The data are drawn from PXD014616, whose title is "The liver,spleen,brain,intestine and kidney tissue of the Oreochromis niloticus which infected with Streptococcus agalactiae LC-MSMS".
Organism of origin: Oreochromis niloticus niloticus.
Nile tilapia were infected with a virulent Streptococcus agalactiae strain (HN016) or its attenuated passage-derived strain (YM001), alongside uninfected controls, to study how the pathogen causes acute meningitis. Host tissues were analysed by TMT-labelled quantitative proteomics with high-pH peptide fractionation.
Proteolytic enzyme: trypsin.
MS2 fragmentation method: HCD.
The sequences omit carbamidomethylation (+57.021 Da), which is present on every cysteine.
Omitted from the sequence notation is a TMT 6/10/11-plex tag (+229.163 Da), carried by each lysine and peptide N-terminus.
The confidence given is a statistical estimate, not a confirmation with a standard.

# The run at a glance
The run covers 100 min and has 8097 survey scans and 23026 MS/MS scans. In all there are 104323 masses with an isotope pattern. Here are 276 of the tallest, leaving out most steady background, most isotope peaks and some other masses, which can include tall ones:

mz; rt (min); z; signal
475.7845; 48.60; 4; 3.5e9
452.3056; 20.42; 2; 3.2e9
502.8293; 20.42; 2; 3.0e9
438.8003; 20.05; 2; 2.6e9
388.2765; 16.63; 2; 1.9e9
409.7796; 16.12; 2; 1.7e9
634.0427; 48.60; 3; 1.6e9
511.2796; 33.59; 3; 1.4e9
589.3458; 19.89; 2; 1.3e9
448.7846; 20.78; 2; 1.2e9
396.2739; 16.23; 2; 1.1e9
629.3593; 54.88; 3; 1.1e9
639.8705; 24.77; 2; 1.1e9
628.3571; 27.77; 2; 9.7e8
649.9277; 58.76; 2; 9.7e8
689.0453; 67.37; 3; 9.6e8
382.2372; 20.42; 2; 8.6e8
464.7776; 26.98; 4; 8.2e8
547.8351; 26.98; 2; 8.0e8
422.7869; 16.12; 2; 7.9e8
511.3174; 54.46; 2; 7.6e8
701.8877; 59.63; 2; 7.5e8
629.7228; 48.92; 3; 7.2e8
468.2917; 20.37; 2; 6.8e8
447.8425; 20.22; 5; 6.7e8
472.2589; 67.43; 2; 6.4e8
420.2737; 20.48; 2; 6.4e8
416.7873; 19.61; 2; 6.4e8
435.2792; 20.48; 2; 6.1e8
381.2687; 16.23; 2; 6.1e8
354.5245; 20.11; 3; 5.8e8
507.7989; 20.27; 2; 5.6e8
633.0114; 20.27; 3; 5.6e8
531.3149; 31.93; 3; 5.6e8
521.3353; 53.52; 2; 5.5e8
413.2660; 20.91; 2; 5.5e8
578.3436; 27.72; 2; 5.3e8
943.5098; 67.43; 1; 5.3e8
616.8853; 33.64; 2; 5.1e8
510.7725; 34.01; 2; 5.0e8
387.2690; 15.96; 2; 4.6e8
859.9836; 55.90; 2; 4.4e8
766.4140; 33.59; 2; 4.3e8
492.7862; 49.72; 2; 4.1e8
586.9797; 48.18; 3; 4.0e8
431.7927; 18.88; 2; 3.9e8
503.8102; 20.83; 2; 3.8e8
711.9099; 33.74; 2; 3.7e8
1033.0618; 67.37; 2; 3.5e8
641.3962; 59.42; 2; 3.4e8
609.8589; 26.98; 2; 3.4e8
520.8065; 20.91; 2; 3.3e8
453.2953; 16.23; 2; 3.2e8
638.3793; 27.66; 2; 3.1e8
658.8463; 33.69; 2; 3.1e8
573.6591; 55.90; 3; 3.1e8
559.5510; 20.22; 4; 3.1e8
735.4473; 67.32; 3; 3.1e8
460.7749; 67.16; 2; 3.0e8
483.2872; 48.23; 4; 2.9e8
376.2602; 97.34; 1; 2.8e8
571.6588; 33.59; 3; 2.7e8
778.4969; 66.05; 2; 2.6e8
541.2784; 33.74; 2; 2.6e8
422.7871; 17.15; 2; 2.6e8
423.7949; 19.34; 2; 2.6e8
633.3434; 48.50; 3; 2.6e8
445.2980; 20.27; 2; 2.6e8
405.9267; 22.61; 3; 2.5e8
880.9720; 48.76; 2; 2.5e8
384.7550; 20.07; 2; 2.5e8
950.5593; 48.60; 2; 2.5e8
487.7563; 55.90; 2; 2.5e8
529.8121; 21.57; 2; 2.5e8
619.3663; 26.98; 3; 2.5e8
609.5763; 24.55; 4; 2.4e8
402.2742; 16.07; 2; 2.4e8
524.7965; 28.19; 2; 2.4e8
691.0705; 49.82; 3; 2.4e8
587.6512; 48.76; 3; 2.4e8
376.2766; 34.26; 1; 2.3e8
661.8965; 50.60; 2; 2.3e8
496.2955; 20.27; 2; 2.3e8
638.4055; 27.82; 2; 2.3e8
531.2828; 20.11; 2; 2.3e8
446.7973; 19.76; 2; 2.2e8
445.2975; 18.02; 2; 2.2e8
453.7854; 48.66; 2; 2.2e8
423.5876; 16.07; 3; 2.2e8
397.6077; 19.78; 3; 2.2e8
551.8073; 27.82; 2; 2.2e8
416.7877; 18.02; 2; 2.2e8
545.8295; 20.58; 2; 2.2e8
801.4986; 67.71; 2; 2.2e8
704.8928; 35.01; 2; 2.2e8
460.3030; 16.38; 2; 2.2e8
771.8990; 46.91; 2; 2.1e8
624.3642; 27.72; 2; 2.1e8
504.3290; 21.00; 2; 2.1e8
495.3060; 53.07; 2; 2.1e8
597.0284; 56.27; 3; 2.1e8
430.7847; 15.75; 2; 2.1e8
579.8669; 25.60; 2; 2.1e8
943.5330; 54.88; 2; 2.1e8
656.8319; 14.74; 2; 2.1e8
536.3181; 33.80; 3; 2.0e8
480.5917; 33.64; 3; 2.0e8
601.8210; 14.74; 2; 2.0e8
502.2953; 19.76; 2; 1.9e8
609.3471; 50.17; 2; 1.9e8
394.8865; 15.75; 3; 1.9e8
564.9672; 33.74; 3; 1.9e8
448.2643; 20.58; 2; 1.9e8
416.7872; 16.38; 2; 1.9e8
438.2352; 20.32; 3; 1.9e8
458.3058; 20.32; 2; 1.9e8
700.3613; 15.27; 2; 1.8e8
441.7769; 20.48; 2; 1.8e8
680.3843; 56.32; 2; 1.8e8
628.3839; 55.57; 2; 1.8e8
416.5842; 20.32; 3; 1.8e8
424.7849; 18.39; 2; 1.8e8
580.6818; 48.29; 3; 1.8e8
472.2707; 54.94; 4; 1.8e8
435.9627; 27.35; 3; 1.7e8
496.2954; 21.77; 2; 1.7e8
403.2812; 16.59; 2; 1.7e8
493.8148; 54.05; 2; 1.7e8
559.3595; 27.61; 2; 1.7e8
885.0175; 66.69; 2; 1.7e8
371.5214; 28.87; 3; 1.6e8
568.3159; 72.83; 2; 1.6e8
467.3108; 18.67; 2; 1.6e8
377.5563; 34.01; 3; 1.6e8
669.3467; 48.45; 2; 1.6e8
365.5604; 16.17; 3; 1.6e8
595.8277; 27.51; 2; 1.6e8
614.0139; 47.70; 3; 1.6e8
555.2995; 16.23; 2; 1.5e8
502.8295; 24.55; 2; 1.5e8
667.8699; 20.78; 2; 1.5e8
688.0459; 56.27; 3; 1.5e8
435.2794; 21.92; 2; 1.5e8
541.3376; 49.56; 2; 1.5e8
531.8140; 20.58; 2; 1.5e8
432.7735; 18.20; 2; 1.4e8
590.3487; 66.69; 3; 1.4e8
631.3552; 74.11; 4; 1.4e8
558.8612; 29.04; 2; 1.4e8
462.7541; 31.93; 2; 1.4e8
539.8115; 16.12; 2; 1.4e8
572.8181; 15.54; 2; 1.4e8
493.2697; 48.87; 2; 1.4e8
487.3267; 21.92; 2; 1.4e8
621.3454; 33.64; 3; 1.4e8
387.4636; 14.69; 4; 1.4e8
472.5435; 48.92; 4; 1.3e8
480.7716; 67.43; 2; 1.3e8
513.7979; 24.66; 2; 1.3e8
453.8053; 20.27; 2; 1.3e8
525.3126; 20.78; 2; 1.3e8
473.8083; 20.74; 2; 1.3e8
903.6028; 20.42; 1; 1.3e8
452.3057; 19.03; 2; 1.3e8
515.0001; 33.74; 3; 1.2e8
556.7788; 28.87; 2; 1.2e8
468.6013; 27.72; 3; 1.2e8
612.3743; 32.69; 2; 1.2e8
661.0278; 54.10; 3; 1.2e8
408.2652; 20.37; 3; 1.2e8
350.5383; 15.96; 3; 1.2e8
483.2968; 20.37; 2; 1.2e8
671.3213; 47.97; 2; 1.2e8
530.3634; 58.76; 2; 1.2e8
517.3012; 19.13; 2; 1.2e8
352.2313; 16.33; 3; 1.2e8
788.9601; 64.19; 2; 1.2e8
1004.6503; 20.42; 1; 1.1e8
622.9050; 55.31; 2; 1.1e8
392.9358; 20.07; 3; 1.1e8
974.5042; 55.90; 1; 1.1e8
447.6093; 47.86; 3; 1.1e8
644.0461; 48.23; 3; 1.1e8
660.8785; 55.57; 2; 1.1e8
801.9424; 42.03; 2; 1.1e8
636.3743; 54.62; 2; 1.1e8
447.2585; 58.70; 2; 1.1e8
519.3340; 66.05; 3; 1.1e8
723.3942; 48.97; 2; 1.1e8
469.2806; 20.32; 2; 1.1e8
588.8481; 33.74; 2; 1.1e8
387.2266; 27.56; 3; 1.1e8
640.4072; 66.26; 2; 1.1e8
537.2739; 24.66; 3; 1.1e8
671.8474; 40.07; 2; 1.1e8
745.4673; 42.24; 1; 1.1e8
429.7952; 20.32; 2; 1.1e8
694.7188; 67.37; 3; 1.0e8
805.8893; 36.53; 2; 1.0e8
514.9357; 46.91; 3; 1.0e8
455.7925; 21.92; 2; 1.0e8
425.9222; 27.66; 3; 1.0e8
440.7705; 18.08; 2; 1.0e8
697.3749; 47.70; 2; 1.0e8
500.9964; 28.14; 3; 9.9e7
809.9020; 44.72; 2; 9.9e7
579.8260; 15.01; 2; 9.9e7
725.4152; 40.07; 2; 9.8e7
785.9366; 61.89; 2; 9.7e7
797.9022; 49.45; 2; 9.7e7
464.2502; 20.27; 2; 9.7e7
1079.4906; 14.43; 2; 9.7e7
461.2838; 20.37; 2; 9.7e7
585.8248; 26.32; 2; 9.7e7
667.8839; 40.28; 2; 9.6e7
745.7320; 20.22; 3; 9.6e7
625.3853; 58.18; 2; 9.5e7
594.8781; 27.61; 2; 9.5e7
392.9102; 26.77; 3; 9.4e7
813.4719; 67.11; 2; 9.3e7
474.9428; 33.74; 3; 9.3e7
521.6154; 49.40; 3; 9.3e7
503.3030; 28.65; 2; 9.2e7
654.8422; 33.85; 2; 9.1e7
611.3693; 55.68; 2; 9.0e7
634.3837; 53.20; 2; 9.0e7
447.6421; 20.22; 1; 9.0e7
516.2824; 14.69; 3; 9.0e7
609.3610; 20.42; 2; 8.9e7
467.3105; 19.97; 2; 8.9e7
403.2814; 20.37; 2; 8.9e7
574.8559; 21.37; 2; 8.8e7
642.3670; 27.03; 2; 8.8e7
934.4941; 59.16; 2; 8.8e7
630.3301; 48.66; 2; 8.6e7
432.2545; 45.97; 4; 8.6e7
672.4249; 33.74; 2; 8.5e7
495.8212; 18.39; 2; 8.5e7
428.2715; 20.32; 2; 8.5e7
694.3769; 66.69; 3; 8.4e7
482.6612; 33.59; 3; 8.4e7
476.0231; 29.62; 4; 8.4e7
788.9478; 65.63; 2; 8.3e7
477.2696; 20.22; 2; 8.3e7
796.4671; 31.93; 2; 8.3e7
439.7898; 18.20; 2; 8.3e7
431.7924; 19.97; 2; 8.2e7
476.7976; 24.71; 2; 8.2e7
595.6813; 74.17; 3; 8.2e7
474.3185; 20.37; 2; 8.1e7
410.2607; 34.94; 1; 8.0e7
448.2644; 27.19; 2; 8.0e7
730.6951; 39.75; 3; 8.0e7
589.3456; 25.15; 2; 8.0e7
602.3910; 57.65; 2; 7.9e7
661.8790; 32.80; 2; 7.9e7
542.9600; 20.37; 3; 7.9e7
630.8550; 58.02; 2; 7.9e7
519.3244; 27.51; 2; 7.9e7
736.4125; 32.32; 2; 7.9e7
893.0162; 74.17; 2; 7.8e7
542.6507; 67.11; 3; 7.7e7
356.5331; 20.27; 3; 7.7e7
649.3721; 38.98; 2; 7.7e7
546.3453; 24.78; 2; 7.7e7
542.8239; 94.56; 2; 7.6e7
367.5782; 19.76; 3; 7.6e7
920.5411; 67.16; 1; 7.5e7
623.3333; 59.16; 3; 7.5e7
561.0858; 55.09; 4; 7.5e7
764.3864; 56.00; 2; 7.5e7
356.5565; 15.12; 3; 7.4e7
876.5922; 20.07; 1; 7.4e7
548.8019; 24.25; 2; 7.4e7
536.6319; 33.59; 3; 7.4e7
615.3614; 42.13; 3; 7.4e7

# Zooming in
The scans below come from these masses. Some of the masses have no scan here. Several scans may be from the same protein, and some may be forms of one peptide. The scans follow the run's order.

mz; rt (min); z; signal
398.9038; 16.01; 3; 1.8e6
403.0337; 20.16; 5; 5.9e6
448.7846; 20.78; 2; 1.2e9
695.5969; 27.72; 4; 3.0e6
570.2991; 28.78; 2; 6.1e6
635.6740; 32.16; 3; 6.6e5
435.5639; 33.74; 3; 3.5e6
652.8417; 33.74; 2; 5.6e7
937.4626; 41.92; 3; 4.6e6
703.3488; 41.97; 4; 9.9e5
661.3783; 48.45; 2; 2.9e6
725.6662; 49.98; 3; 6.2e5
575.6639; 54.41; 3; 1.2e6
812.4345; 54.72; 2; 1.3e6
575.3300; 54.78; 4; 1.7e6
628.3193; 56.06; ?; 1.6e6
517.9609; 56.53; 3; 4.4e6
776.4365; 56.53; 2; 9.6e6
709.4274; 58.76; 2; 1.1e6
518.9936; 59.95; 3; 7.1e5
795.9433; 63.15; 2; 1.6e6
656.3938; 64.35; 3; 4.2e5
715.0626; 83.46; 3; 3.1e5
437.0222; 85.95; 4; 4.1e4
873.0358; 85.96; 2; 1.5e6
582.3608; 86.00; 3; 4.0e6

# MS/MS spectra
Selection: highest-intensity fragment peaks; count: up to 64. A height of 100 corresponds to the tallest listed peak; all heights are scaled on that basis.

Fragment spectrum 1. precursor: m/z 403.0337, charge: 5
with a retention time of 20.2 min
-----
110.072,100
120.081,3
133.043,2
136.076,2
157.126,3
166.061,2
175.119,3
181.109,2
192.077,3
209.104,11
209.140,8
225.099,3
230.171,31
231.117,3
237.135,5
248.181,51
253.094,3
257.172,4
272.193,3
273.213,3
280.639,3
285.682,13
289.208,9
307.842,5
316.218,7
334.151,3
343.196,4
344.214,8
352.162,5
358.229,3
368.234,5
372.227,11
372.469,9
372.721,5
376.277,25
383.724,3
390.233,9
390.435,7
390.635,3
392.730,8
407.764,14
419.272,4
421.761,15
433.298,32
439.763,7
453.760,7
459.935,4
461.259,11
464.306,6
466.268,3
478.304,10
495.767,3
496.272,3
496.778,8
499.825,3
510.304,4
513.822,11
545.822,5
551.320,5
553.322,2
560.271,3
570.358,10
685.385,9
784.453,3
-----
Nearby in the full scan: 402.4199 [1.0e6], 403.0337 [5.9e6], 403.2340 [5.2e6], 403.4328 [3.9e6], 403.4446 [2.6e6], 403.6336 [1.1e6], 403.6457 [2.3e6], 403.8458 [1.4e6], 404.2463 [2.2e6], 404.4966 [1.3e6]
Annotated peaks: none
Match: unknown

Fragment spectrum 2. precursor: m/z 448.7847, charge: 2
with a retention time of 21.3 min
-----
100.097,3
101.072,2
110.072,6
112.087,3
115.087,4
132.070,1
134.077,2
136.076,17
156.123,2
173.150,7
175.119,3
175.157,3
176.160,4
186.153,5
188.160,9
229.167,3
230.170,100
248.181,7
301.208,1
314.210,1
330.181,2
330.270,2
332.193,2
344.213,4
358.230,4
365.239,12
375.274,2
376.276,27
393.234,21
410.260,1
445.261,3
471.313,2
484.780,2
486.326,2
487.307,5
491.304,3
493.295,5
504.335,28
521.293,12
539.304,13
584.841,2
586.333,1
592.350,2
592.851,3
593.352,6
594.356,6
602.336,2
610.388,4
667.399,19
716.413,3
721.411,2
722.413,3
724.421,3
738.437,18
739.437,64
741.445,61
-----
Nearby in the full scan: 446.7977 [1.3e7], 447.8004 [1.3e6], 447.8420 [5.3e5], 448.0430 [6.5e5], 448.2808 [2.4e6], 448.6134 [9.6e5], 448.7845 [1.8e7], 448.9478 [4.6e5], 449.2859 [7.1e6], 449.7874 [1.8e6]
Annotated peaks: none
Match: not identified

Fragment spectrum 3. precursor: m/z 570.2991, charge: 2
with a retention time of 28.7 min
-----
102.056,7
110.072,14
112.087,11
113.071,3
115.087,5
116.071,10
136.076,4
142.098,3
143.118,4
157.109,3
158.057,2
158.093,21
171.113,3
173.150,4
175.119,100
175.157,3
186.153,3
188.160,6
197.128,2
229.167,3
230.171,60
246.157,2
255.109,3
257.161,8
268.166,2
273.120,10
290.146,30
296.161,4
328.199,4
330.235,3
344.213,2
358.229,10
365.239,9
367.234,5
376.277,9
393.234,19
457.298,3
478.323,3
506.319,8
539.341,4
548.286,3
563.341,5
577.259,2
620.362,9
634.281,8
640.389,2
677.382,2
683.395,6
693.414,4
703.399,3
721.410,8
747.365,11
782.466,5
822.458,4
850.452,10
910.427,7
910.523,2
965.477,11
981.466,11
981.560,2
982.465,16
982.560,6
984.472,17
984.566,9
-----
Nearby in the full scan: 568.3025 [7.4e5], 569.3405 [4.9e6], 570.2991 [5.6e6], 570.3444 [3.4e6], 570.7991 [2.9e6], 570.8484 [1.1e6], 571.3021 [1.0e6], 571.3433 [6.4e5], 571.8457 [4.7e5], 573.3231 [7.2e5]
Annotated peaks: immonium E 102.056, immonium R-NH3 112.087, immonium Y 136.076, int LG-CO 143.118, y1-H2O 157.109, y1-NH3 158.093, int LG 171.113, y1 175.119, intact tag 230.171, y2-NH3 273.120, y2 290.146, a1 365.239, b1 393.234, a2 478.323, b2 506.319, b3 563.341, y5 577.259, b4 620.362, y6 634.281, a5 693.414, b5-H2O 703.399, b5 721.410, y7 747.365, a6 822.458, b6 850.452, b7 965.477
Match: YLGGTEDR, probability 0.99

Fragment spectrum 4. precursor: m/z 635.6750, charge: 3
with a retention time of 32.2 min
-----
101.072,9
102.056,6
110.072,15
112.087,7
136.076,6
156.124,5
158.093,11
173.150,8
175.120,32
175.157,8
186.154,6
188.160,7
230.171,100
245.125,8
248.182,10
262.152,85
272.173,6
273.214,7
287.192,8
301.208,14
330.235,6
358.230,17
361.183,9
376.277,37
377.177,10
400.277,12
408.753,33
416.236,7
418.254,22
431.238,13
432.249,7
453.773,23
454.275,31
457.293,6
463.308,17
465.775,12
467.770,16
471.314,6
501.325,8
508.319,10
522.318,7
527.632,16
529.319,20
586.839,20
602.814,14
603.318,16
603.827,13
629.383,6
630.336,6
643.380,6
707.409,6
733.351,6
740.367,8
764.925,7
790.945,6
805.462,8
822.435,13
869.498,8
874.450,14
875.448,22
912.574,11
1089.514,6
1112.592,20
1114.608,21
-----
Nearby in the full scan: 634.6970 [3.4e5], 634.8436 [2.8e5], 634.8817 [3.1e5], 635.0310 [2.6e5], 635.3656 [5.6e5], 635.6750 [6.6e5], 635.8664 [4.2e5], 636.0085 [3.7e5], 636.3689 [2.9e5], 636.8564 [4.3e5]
Annotated peaks: immonium Q 101.072, immonium E 102.056, immonium R-NH3 112.087, y1-NH3 158.093, y1 175.120, intact tag 230.171, y2-NH3 245.125, y2 262.152, b1 287.192, y3 377.177, b4 2+ 408.753, b5 2+ 465.775, b6 2+ 522.318, b7 2+ 586.839, b8 2+ 643.380, b9 2+ 707.409, y6 733.351, b10 2+ 764.925, b11 2+ 822.435, y9 1089.514
Match: GKGDNIELQDDSR, probability 0.99

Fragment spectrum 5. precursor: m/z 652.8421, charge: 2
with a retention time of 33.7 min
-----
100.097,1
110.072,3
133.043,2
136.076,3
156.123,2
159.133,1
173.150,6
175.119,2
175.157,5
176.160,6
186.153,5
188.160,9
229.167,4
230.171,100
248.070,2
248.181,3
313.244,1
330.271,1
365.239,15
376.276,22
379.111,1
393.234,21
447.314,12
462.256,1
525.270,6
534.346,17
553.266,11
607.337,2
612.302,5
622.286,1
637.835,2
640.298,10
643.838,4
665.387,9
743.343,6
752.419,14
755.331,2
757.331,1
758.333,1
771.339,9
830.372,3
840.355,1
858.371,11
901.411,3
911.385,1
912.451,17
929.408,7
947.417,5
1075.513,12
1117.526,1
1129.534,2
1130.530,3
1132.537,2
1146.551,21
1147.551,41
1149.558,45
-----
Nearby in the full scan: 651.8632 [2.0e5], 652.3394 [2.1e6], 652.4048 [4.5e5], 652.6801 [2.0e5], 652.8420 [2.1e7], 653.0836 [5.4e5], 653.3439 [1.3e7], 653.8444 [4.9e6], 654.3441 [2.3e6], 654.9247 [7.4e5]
Annotated peaks: immonium C(cam) 133.043, immonium Y 136.076, intact tag 230.171, a1 365.239, y1 376.276, int CSM 379.111, b1 393.234, y2 447.314, a2 525.270, y3 534.346, b2 553.266, a3 612.302, b3-H2O 622.286, b3 640.298, p-H2O 2+ 643.838, y4 665.387, a4 743.343, y5 752.419, b4 771.339, a5 830.372, b5-H2O 840.355, b5 858.371, a6 901.411, y6 912.451, b6 929.408
Match: YCSMSAK, probability 0.99

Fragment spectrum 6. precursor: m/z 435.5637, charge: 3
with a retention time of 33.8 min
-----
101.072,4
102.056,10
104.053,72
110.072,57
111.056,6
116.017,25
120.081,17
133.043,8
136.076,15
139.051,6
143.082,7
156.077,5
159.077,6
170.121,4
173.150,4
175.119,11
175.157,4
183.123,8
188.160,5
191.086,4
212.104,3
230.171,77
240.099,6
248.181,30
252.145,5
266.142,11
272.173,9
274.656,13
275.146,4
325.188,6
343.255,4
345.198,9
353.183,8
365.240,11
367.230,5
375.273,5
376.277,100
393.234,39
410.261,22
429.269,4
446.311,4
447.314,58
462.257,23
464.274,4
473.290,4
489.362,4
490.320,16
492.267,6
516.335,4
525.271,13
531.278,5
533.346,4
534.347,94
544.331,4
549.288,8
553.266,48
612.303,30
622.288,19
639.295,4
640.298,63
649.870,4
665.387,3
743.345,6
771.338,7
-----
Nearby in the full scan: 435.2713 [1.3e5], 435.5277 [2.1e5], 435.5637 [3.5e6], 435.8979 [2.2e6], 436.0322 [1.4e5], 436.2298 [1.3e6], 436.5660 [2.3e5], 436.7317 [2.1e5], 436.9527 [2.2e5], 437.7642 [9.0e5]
The same neutral mass as scan 5, in a different charge state and at about the same time. Shared peaks include scan 5's b1, b2, b3, b4, y1, y2, y3 and y4.
Annotated peaks: immonium M 104.053, immonium C(cam) 133.043, immonium Y 136.076, int SA 159.077, intact tag 230.171, a1 365.240, y1 376.277, b1 393.234, y2 447.314, y3-H2O 516.335, a2 525.271, y3 534.347, b2 553.266, a3 612.303, b3-H2O 622.288, b3 640.298, y4 665.387, a4 743.345, b4 771.338
Match: YCSMSAK, probability 0.99

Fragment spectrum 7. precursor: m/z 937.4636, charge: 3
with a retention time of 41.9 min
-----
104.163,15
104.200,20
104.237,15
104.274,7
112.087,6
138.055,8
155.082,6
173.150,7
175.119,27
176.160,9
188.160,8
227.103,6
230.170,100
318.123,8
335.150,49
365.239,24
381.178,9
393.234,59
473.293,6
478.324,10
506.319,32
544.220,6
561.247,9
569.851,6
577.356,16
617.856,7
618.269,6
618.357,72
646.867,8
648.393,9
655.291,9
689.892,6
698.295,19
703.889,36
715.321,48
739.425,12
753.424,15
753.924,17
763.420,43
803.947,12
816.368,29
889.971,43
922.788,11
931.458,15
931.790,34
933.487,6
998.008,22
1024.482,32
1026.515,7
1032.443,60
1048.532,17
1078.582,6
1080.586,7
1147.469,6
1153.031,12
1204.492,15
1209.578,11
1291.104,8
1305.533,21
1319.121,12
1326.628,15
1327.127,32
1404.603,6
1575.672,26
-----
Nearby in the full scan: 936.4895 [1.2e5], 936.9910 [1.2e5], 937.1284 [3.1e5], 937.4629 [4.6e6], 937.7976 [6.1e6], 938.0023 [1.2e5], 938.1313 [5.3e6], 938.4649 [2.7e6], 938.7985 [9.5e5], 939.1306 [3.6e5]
Annotated peaks: immonium R-NH3 112.087, int PG 155.082, y1 175.119, int PE 227.103, intact tag 230.170, y2-NH3 318.123, y2 335.150, a1 365.239, int PGPE 381.178, b1 393.234, int DK 473.293, a2 478.324, b2 506.319, y4-NH3 544.220, y4 561.247, b3 577.356, y5 618.269, b7 2+ 618.357, b8 2+ 646.867, b4 648.393, y6-NH3 698.295, b9 2+ 703.889, y6 715.321, b10 2+ 753.424, b10 2+ isotope 753.924, b5 763.420, b11 2+ 803.947, y7 816.368, b13 2+ 889.971, p-H2O 3+ 931.458, p-NH3 3+ 931.790, b14 2+ 933.487, b15 2+ 998.008, y17 2+ 1024.482, y9 1032.443, b16 2+ 1048.532, y10 1147.469, y20 2+ 1153.031, y11 1204.492, y21 2+ 1209.578, y12 1305.533, y13 1404.603, y15 1575.672
Match: YIAADKDGNVTGDSETPGPECR, probability 0.99

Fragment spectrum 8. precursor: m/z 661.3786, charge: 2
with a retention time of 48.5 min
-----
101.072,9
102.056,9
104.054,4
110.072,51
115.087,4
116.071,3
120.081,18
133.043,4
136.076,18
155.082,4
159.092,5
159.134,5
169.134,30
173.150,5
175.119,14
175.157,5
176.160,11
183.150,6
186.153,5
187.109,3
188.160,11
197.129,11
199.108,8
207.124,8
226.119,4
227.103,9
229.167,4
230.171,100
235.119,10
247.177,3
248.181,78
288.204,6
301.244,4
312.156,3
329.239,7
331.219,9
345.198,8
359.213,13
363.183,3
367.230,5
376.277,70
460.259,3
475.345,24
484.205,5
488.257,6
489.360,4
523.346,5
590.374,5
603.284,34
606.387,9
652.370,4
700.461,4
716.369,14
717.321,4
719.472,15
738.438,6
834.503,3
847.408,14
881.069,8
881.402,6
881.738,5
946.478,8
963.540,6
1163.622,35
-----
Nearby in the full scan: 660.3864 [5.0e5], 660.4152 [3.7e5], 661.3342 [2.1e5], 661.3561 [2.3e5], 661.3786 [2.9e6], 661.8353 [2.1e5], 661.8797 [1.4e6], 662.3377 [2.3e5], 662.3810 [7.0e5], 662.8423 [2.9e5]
Annotated peaks: immonium E 102.056, immonium M 104.054, intact tag 230.171, a1 331.219, b1 359.213, y1 376.277, a2 460.259, y2 475.345, b2 488.257, b3 603.284, y3 606.387, p-H2O 2+ 652.370, b4 716.369, y4 719.472, y5 834.503, b5 847.408, b6 946.478, y6 963.540
Match: EEDLMVK, probability 0.99

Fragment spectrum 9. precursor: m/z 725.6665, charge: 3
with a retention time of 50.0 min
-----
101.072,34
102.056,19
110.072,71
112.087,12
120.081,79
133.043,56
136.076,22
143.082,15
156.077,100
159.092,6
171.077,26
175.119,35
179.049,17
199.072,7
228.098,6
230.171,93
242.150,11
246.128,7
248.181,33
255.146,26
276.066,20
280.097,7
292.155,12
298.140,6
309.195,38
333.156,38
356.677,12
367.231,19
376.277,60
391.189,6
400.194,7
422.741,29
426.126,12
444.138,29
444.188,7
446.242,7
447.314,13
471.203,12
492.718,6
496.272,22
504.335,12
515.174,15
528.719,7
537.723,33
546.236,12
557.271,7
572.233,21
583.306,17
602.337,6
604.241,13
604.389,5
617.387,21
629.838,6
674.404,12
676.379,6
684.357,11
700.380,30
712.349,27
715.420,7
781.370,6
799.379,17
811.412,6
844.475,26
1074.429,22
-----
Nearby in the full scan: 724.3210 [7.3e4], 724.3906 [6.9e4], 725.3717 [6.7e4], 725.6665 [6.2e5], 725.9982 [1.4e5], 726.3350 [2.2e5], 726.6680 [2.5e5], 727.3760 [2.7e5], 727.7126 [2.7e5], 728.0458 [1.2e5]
Annotated peaks: immonium Q 101.072, immonium E 102.056, immonium H 110.072, immonium F 120.081, immonium C(cam) 133.043, y1 156.077, intact tag 230.171, y2 255.146, b3 2+ 292.155, int QGF 333.156, b4 2+ 356.677, b1 367.231, b5-H2O 2+ 391.189, b5 2+ 400.194, int LQGF 446.242, b6-H2O 2+ 471.203, b2 496.272, b7-H2O 2+ 528.719, b7 2+ 537.723, b3 583.306, a4 684.357, y6 700.380, b4 712.349, b5-H2O 781.370, b5 799.379, y7-NH3 811.412, b7 1074.429
Match: HESESCDCLQGFQLVH, probability 0.99

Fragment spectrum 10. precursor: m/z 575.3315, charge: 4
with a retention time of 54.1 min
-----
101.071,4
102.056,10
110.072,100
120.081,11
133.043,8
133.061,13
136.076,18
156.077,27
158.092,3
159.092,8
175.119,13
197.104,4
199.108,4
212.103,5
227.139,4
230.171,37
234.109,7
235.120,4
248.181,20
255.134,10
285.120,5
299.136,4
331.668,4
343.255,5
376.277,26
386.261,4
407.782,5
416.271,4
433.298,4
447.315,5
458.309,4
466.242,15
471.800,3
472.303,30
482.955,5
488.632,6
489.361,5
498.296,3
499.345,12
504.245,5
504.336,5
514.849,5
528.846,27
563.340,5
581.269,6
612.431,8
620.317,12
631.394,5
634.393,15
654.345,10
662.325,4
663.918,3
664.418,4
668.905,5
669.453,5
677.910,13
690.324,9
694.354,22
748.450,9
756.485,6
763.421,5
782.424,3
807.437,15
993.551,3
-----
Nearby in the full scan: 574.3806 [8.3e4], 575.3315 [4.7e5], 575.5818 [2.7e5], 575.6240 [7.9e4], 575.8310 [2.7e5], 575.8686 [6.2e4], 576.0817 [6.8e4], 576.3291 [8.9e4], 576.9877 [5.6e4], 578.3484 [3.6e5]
Annotated peaks: immonium Q 101.071, immonium E 102.056, immonium H 110.072, immonium Y 136.076, y1-NH3 158.092, y1 175.119, int PN 212.103, intact tag 230.171, int PNS 299.136, b1 343.255, b3 2+ 407.782, y3 466.242, b4 2+ 472.303, b5 2+ 528.846, y4 581.269, b7 2+ 634.393, b8-H2O 2+ 668.905, b8 2+ 677.910, y5 694.354, y6 807.437
Match: LKNEIPNSHILDQYR, probability 0.99

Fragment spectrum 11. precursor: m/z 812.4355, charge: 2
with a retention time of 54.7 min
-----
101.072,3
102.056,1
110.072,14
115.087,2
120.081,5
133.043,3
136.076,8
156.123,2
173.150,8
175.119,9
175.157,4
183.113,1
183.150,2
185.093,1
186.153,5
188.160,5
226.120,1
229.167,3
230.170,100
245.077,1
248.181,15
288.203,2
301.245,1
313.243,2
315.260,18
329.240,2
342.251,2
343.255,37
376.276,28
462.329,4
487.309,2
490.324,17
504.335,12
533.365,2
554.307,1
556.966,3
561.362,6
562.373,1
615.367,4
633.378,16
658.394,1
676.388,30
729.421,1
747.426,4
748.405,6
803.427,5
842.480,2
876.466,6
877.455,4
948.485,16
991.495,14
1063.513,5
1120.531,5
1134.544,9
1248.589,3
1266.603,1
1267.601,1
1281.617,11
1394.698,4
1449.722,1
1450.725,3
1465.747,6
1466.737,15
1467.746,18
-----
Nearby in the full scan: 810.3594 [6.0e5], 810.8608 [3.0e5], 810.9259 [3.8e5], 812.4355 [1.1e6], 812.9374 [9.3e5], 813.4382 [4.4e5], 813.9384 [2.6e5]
Annotated peaks: immonium Q 101.072, immonium E 102.056, immonium F 120.081, intact tag 230.170, int ED 245.077, a1 315.260, b1 343.255, y1 376.276, a2 462.329, y2-NH3 487.309, b2 490.324, y2 504.335, a3 533.365, b3 561.362, y3-H2O 615.367, y3 633.378, b4 676.388, b5-H2O 729.421, b5 747.426, y4 748.405, p-H2O 2+ 803.427, b6 876.466, y5 877.455, y6 948.485, b7 991.495, y7 1063.513, b8 1120.531, y8 1134.544, b9 1248.589, y9 1281.617
Match: LFADAEDEQK, probability 0.99

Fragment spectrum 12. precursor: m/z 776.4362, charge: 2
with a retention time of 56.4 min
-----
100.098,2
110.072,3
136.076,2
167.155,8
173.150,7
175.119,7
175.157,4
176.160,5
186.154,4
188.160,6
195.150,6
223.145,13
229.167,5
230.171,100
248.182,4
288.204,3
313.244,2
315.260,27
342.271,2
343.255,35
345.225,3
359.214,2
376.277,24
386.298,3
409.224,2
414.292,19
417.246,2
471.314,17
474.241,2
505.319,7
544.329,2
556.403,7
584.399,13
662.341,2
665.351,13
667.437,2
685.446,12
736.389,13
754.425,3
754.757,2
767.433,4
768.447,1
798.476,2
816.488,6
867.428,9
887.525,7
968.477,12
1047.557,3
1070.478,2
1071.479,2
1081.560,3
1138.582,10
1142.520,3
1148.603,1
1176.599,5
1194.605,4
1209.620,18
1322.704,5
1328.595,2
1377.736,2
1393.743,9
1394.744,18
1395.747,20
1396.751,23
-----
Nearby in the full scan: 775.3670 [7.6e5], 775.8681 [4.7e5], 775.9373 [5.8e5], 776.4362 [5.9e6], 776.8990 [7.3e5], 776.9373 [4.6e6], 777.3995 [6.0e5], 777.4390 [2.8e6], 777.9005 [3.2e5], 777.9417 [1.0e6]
Annotated peaks: intact tag 230.171, a1 315.260, b1 343.255, y1 376.277, a2 386.298, b2 414.292, b3 471.314, y2 505.319, a4 556.403, b4 584.399, y3 665.351, b5-H2O 667.437, b5 685.446, y4 736.389, p-H2O 2+ 767.433, b6-H2O 798.476, b6 816.488, y5 867.428, b7 887.525, y6 968.477, b8 1047.557, y7 1081.560, y8 1138.582, a9 1148.603, b9 1176.599, y9 1209.620
Match: IAGLTMACEK, probability 0.99

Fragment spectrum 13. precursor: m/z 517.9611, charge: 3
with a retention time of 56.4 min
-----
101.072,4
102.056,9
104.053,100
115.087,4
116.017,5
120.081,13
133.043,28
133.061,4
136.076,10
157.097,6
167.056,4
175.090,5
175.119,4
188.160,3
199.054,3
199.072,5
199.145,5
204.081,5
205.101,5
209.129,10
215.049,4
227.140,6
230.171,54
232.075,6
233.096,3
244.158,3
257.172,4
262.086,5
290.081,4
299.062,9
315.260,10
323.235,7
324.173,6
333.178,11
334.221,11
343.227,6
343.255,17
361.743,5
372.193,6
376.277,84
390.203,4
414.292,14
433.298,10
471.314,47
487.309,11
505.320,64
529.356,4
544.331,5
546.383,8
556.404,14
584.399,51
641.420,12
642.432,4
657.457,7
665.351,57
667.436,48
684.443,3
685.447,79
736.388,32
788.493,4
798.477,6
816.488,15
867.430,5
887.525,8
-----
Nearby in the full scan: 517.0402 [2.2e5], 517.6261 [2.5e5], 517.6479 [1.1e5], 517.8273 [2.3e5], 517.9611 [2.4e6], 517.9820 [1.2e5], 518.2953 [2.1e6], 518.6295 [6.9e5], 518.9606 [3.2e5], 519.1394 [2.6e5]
The same neutral mass as scan 12, at another charge and at about the same time. The peaks in common include that scan's b5, b6, b7, y1, y2, y3, y4 and y5.
Annotated peaks: immonium E 102.056, immonium M 104.053, immonium C(cam) 133.043, int AC-CO 204.081, int TM-CO 205.101, intact tag 230.171, int AC 232.075, int TM 233.096, y2-H2O 2+ 244.158, int CE-CO 262.086, int CE 290.081, a1 315.260, y3-H2O 2+ 324.173, y3 2+ 333.178, b1 343.255, y1 376.277, b2 414.292, b3 471.314, y2-H2O 487.309, y2 505.320, a4 556.404, b4 584.399, y3 665.351, b5-H2O 667.436, b5 685.447, y4 736.388, a6 788.493, b6-H2O 798.477, b6 816.488, y5 867.430, b7 887.525
Match: IAGLTMACEK, probability 0.99

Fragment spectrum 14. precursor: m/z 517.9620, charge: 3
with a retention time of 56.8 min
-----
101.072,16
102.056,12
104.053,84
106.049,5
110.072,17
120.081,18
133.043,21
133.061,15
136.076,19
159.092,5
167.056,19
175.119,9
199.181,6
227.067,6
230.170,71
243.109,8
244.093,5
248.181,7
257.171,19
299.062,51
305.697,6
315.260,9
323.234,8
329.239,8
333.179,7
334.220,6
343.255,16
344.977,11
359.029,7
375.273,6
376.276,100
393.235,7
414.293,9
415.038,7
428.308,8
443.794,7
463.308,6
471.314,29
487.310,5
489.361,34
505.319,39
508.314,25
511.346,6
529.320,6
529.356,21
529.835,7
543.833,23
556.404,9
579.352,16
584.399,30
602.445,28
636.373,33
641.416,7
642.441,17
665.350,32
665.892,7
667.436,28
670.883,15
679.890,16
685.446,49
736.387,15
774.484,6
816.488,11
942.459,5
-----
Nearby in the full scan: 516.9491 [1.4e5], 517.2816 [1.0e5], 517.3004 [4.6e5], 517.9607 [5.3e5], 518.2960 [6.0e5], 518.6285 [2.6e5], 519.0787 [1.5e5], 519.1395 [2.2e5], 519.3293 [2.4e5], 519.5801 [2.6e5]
Same precursor as scan 13 and at about the same time. The peaks in common include that scan's b4, b5, b6, y1, y2, y3, y3 2+ and y4.
Annotated peaks: immonium E 102.056, immonium M 104.053, immonium C(cam) 133.043, intact tag 230.170, a1 315.260, y3 2+ 333.179, b1 343.255, y1 376.276, b2 414.293, b3 471.314, y2-H2O 487.310, y2 505.319, a4 556.404, b4 584.399, y3 665.350, b5-H2O 667.436, b5 685.446, y4 736.387, b6 816.488
Match: IAGLTMACEK, probability 0.99

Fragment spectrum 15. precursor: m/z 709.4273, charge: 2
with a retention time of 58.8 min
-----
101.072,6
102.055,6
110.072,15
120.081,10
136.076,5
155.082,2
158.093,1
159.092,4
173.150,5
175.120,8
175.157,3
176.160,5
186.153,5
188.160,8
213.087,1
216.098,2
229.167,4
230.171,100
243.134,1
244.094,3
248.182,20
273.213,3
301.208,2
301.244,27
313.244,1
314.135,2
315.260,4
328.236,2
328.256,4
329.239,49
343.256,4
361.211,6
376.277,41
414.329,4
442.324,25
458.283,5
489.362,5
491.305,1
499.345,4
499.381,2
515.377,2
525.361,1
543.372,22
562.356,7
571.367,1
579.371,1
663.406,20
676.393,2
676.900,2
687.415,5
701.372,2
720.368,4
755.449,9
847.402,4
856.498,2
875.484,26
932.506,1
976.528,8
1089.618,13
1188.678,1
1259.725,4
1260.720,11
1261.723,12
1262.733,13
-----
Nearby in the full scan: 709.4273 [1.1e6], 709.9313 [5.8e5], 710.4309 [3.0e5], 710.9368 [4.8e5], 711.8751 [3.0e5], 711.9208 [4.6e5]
Annotated peaks: immonium W 159.092, int PD 213.087, intact tag 230.171, a1 301.244, int TPD 314.135, b1 329.239, y1 376.277, a2 414.329, b2 442.324, a3 515.377, b3-H2O 525.361, b3 543.372, y2 562.356, y3 663.406, b5 755.449, b6 856.498, y5 875.484, y6 976.528, y7 1089.618
Match: VITPDTWK, probability 0.99

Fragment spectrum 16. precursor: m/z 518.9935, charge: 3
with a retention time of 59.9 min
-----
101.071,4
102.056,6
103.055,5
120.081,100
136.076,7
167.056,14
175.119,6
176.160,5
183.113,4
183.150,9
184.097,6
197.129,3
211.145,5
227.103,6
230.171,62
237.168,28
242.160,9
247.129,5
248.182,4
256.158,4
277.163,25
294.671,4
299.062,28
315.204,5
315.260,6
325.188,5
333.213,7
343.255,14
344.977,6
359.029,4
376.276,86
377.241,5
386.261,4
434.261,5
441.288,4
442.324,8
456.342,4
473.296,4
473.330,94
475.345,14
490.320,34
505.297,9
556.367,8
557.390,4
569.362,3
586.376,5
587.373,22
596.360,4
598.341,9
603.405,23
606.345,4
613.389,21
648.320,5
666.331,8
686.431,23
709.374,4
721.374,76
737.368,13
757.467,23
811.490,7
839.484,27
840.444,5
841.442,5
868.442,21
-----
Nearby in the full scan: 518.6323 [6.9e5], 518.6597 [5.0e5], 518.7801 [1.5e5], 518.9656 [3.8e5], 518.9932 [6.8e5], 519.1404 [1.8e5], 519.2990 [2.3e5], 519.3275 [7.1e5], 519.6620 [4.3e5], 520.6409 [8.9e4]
Annotated peaks: immonium E 102.056, intact tag 230.171, a1 315.260, b1 343.255, y1 376.276, b2 442.324, y2-NH3 473.296, y2 490.320, b3 556.367, y3-NH3 586.376, b4-NH3 596.360, y3 603.405, b4 613.389, a6 811.490, b6 839.484
Match: IVNGPEILNK, probability 0.99

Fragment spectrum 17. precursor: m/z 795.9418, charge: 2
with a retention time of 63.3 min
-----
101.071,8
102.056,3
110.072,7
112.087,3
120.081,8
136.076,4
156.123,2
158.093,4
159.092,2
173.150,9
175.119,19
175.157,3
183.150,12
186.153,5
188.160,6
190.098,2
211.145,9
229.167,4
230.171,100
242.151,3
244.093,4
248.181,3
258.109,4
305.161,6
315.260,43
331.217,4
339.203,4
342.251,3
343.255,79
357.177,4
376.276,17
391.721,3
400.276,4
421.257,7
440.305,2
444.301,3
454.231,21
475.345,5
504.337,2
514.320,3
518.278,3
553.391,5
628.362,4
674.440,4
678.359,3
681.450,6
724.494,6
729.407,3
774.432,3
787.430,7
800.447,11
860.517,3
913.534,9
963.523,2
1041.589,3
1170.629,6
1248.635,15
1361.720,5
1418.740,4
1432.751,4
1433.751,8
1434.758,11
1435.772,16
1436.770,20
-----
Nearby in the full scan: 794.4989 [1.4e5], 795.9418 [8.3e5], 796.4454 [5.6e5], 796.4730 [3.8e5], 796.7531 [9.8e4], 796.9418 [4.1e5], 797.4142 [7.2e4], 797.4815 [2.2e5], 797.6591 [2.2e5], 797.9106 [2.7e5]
Annotated peaks: immonium Q 101.071, immonium E 102.056, immonium R-NH3 112.087, immonium F 120.081, y1-NH3 158.093, y1 175.119, intact tag 230.171, y2-NH3 305.161, a1 315.260, b1 343.255, int QEV 357.177, b2 400.276, y3 421.257, b3 514.320, b4 628.362, y5 678.359, b5 729.407, p-NH3 2+ 787.430, b6 800.447, b7 913.534, y8 963.523, b8 1041.589, b9 1170.629, y11 1248.635
Match: IGNNTAIQEVFR, probability 0.99

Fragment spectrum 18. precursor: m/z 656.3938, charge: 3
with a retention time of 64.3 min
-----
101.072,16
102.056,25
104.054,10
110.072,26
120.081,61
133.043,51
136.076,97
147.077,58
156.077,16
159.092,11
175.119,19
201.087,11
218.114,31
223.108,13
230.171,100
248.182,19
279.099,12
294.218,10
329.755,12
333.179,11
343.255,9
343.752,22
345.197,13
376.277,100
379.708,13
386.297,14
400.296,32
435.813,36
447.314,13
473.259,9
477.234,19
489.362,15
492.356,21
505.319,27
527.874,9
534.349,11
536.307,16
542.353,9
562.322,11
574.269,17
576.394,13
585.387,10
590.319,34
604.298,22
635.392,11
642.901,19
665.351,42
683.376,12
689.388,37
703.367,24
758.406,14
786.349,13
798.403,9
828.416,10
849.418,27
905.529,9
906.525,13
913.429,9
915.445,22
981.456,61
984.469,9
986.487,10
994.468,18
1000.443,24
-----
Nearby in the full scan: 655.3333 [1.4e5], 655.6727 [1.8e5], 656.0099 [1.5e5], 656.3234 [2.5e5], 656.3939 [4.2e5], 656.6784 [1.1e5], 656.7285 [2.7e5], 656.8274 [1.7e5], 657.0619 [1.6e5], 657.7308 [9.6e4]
Annotated peaks: immonium F 120.081, immonium C(cam) 133.043, intact tag 230.171, b1 2+ 294.218, b2 2+ 343.752, y1 376.277, b3 2+ 400.296, b4 2+ 435.813, b5 2+ 492.356, b6 2+ 527.874, y2 536.307, b7 2+ 585.387, b8 2+ 642.901, y3 683.376, y4 798.403, y5 913.429, y6 984.469
Match: KVIALADDFCK, probability 0.99

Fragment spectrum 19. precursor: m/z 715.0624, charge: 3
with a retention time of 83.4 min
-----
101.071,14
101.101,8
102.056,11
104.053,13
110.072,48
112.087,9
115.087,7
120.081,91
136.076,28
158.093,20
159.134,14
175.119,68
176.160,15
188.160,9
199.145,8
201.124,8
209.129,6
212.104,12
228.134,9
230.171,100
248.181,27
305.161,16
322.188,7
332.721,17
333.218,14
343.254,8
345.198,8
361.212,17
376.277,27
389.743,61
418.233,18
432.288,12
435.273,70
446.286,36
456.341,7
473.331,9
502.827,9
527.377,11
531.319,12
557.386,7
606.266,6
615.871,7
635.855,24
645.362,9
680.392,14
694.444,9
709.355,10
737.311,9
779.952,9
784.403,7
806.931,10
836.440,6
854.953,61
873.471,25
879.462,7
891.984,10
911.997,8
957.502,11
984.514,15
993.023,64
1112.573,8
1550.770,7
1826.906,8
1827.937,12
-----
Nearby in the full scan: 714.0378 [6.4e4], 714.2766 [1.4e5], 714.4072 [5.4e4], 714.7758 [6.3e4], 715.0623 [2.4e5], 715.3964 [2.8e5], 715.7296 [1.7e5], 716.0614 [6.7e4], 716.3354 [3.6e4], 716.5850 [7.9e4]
Annotated peaks: immonium E 102.056, immonium M 104.053, immonium R-NH3 112.087, immonium F 120.081, y1-NH3 158.093, y1 175.119, int GIG 228.134, intact tag 230.171, y2-NH3 305.161, y2 322.188, a1 333.218, b1 361.212, b2 418.233, y3 435.273, b3 531.319, b8 2+ 615.871, y8 2+ 635.855, b5 645.362, b9 2+ 680.392, y6 784.403, y12 2+ 806.931, b12 2+ 854.953, b7 873.471, y14 2+ 891.984
Match: MGIGGLDKEFSDIFR, probability 0.99

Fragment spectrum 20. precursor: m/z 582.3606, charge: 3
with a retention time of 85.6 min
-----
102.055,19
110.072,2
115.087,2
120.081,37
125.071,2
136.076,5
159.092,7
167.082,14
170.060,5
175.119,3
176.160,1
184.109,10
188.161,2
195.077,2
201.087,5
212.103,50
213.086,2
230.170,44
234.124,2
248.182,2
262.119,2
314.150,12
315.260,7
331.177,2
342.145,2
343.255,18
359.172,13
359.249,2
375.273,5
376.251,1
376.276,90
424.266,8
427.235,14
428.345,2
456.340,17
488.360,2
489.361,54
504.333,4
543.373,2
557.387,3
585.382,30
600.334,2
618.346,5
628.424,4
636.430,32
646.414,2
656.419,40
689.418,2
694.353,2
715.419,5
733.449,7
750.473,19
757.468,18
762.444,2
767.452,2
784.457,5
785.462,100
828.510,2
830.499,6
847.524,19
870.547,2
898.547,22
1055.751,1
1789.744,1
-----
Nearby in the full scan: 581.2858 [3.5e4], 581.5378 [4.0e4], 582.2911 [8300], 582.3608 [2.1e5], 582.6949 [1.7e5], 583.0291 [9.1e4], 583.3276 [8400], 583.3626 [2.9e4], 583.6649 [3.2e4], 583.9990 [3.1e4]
Annotated peaks: immonium E 102.055, immonium F 120.081, int PN-CO 184.109, int EA 201.087, int PN 212.103, intact tag 230.170, int NF-CO 234.124, int NF 262.119, a1 315.260, b1 343.255, int PNF 359.172, y1-NH3 359.249, y1 376.276, y5 2+ 424.266, a2 428.345, b2 456.340, y2 489.361, a3 557.387, b3 585.382, a4 628.424, y3 636.430, b4 656.419, y4-NH3 733.449, y4 750.473, a5 757.468, b5-H2O 767.452, b5 785.462, y5-NH3 830.499, y5 847.524, a6 870.547, b6 898.547
Match: LIEAELPNFLK, probability 0.99

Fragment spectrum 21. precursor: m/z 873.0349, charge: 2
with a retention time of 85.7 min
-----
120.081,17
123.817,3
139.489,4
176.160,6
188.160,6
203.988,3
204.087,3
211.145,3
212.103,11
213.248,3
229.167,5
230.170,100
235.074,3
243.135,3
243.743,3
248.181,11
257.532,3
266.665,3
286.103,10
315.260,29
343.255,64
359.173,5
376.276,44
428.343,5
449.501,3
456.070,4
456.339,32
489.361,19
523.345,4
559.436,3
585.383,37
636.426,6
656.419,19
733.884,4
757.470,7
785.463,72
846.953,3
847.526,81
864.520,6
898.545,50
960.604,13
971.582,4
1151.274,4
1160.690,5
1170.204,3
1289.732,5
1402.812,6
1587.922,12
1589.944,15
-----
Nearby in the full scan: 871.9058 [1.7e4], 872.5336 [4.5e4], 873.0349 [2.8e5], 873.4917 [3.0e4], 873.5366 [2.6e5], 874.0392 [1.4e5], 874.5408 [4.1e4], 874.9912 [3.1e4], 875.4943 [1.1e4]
The same neutral mass as scan 20, at another charge and at about the same time. Recurring here: that scan's b3, b4, b5, b6, y1, y2, y3 and y5.
Annotated peaks: immonium F 120.081, int LP 211.145, int PN 212.103, intact tag 230.170, int IE 243.135, a1 315.260, b1 343.255, int PNF 359.173, y1 376.276, a2 428.343, b2 456.339, y2 489.361, b3 585.383, y3 636.426, b4 656.419, a5 757.470, b5 785.463, y5 847.526, p-NH3 2+ 864.520, b6 898.545, y6 960.604, y8 1160.690, y9 1289.732, y10 1402.812
Match: LIEAELPNFLK, probability 0.99

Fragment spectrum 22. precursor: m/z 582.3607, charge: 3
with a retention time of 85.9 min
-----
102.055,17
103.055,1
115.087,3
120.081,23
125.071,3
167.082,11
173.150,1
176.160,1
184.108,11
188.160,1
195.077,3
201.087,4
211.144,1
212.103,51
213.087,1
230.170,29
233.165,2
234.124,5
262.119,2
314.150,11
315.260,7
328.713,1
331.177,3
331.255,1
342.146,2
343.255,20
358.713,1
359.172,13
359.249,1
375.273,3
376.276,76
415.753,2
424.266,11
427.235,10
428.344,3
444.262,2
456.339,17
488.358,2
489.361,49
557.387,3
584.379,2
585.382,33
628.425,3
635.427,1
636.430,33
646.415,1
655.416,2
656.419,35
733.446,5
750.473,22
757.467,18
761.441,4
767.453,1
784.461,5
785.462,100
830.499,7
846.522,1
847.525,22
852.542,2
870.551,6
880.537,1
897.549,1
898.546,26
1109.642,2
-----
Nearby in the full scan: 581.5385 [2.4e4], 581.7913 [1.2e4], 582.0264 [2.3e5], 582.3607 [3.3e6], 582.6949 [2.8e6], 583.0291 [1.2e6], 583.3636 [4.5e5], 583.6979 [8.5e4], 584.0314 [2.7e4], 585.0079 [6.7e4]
The same precursor as scan 20 and at about the same time. Recurring here: scan 20's b5, b6, y1, y2, y3, y4, y5 and y5 2+.
Annotated peaks: immonium E 102.055, immonium F 120.081, int PN-CO 184.108, int EA 201.087, int LP 211.144, int PN 212.103, intact tag 230.170, int NF-CO 234.124, int NF 262.119, a1 315.260, b1 343.255, int PNF 359.172, y1-NH3 359.249, y1 376.276, y5-NH3 2+ 415.753, y5 2+ 424.266, a2 428.344, b2 456.339, y2 489.361, a3 557.387, b3 585.382, a4 628.425, y3 636.430, b4 656.419, y4-NH3 733.446, y4 750.473, a5 757.467, b5-H2O 767.453, b5 785.462, y5-NH3 830.499, y5 847.525, a6 870.551, b6-H2O 880.537, b6 898.546, b8 1109.642
Match: LIEAELPNFLK, probability 0.99

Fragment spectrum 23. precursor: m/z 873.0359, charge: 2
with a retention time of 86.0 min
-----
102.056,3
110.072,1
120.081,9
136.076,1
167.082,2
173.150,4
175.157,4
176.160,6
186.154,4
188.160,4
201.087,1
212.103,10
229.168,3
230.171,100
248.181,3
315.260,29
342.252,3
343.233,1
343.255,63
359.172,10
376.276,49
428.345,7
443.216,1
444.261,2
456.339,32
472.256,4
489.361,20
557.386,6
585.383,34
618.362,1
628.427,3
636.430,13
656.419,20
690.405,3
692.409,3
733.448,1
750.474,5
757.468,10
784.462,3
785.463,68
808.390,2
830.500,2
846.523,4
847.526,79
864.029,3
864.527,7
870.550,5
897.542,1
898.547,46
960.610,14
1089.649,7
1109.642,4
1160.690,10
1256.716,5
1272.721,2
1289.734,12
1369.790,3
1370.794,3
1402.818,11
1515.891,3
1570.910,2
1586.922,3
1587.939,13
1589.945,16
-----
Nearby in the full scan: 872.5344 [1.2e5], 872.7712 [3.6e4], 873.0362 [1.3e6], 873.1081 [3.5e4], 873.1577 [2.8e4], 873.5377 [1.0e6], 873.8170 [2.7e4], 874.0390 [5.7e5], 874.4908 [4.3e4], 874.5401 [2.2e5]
The same precursor as scan 21 and at about the same time. The peaks in common include that scan's y1, y2, y3, y5, y6, y8, y9 and y10.
Annotated peaks: immonium E 102.056, immonium F 120.081, int EA 201.087, int PN 212.103, intact tag 230.171, a1 315.260, b1 343.255, int PNF 359.172, y1 376.276, a2 428.345, int IEAE 443.216, b2 456.339, int LPNF 472.256, y2 489.361, a3 557.386, b3 585.383, a4 628.427, y3 636.430, b4 656.419, y4-NH3 733.448, y4 750.474, a5 757.468, b5 785.463, y5-NH3 830.500, y5 847.526, p-H2O 2+ 864.029, p-NH3 2+ 864.527, a6 870.550, b6 898.547, y6 960.610, y7 1089.649, b8 1109.642, y8 1160.690, b9 1256.716, y9 1289.734, b10 1369.790, b10 isotope 1370.794, y10 1402.818
Match: LIEAELPNFLK, probability 0.99

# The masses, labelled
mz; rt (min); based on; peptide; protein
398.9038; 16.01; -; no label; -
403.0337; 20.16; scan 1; no label; -
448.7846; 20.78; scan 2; no label; -
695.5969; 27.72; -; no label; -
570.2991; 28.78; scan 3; YLGGTEDR; FSCN1
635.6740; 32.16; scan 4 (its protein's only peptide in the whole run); GKGDNIELQDDSR; polr1e (rests on one peptide)
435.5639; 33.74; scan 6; YCSMSAK; s100a10b
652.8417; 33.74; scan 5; YCSMSAK; s100a10b
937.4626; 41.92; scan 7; YIAADKDGNVTGDSETPGPECR; FSCN1
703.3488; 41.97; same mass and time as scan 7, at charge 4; YIAADKDGNVTGDSETPGPECR; FSCN1
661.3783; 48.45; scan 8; EEDLMVK; CBS
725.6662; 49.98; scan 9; HESESCDCLQGFQLVH; tubb1
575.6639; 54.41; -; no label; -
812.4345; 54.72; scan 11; LFADAEDEQK; NSF
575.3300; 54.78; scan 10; LKNEIPNSHILDQYR; CBS
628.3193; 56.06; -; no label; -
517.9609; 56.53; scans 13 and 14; IAGLTMACEK; s100a10b
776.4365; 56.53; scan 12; IAGLTMACEK; s100a10b
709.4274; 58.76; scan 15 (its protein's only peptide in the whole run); VITPDTWK; CRIPT (rests on one peptide)
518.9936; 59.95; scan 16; IVNGPEILNK; NSF
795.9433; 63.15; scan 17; IGNNTAIQEVFR; tubb1
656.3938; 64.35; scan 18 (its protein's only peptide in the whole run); KVIALADDFCK; eml4 (rests on one peptide)
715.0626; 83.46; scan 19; MGIGGLDKEFSDIFR; NSF
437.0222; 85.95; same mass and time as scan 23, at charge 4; LIEAELPNFLK; s100a10b
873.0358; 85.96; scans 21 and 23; LIEAELPNFLK; s100a10b
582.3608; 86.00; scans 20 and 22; LIEAELPNFLK; s100a10b

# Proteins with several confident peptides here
- Scans 3 and 7: 2 peptides of Fascin (FSCN1, A0A669EKR0). These scans cover residues 164-185 and 206-213 of its 589 residues.
- Scans 5, 6, 12, 13, 14, 20, 21, 22 and 23: 3 peptides of Protein S100 (s100a10b, I3JGI1). These scans cover residues 36-46 and 78-94 of its 96 residues.
- Scans 8 and 10: 2 peptides of Cystathionine beta-synthase (CBS, I3J0I1). These scans cover residues 233-247 and 422-428 of its 592 residues.
- Scans 9 and 17: 2 peptides of Tubulin beta chain (tubb1, I3K020). These scans cover residues 122-137 and 368-379 of its 473 residues.
- Scans 11, 16 and 19: 3 peptides of Vesicle-fusing ATPase (NSF, A0A669C9J1). These scans cover residues 205-219, 271-280 and 292-301 of its 752 residues.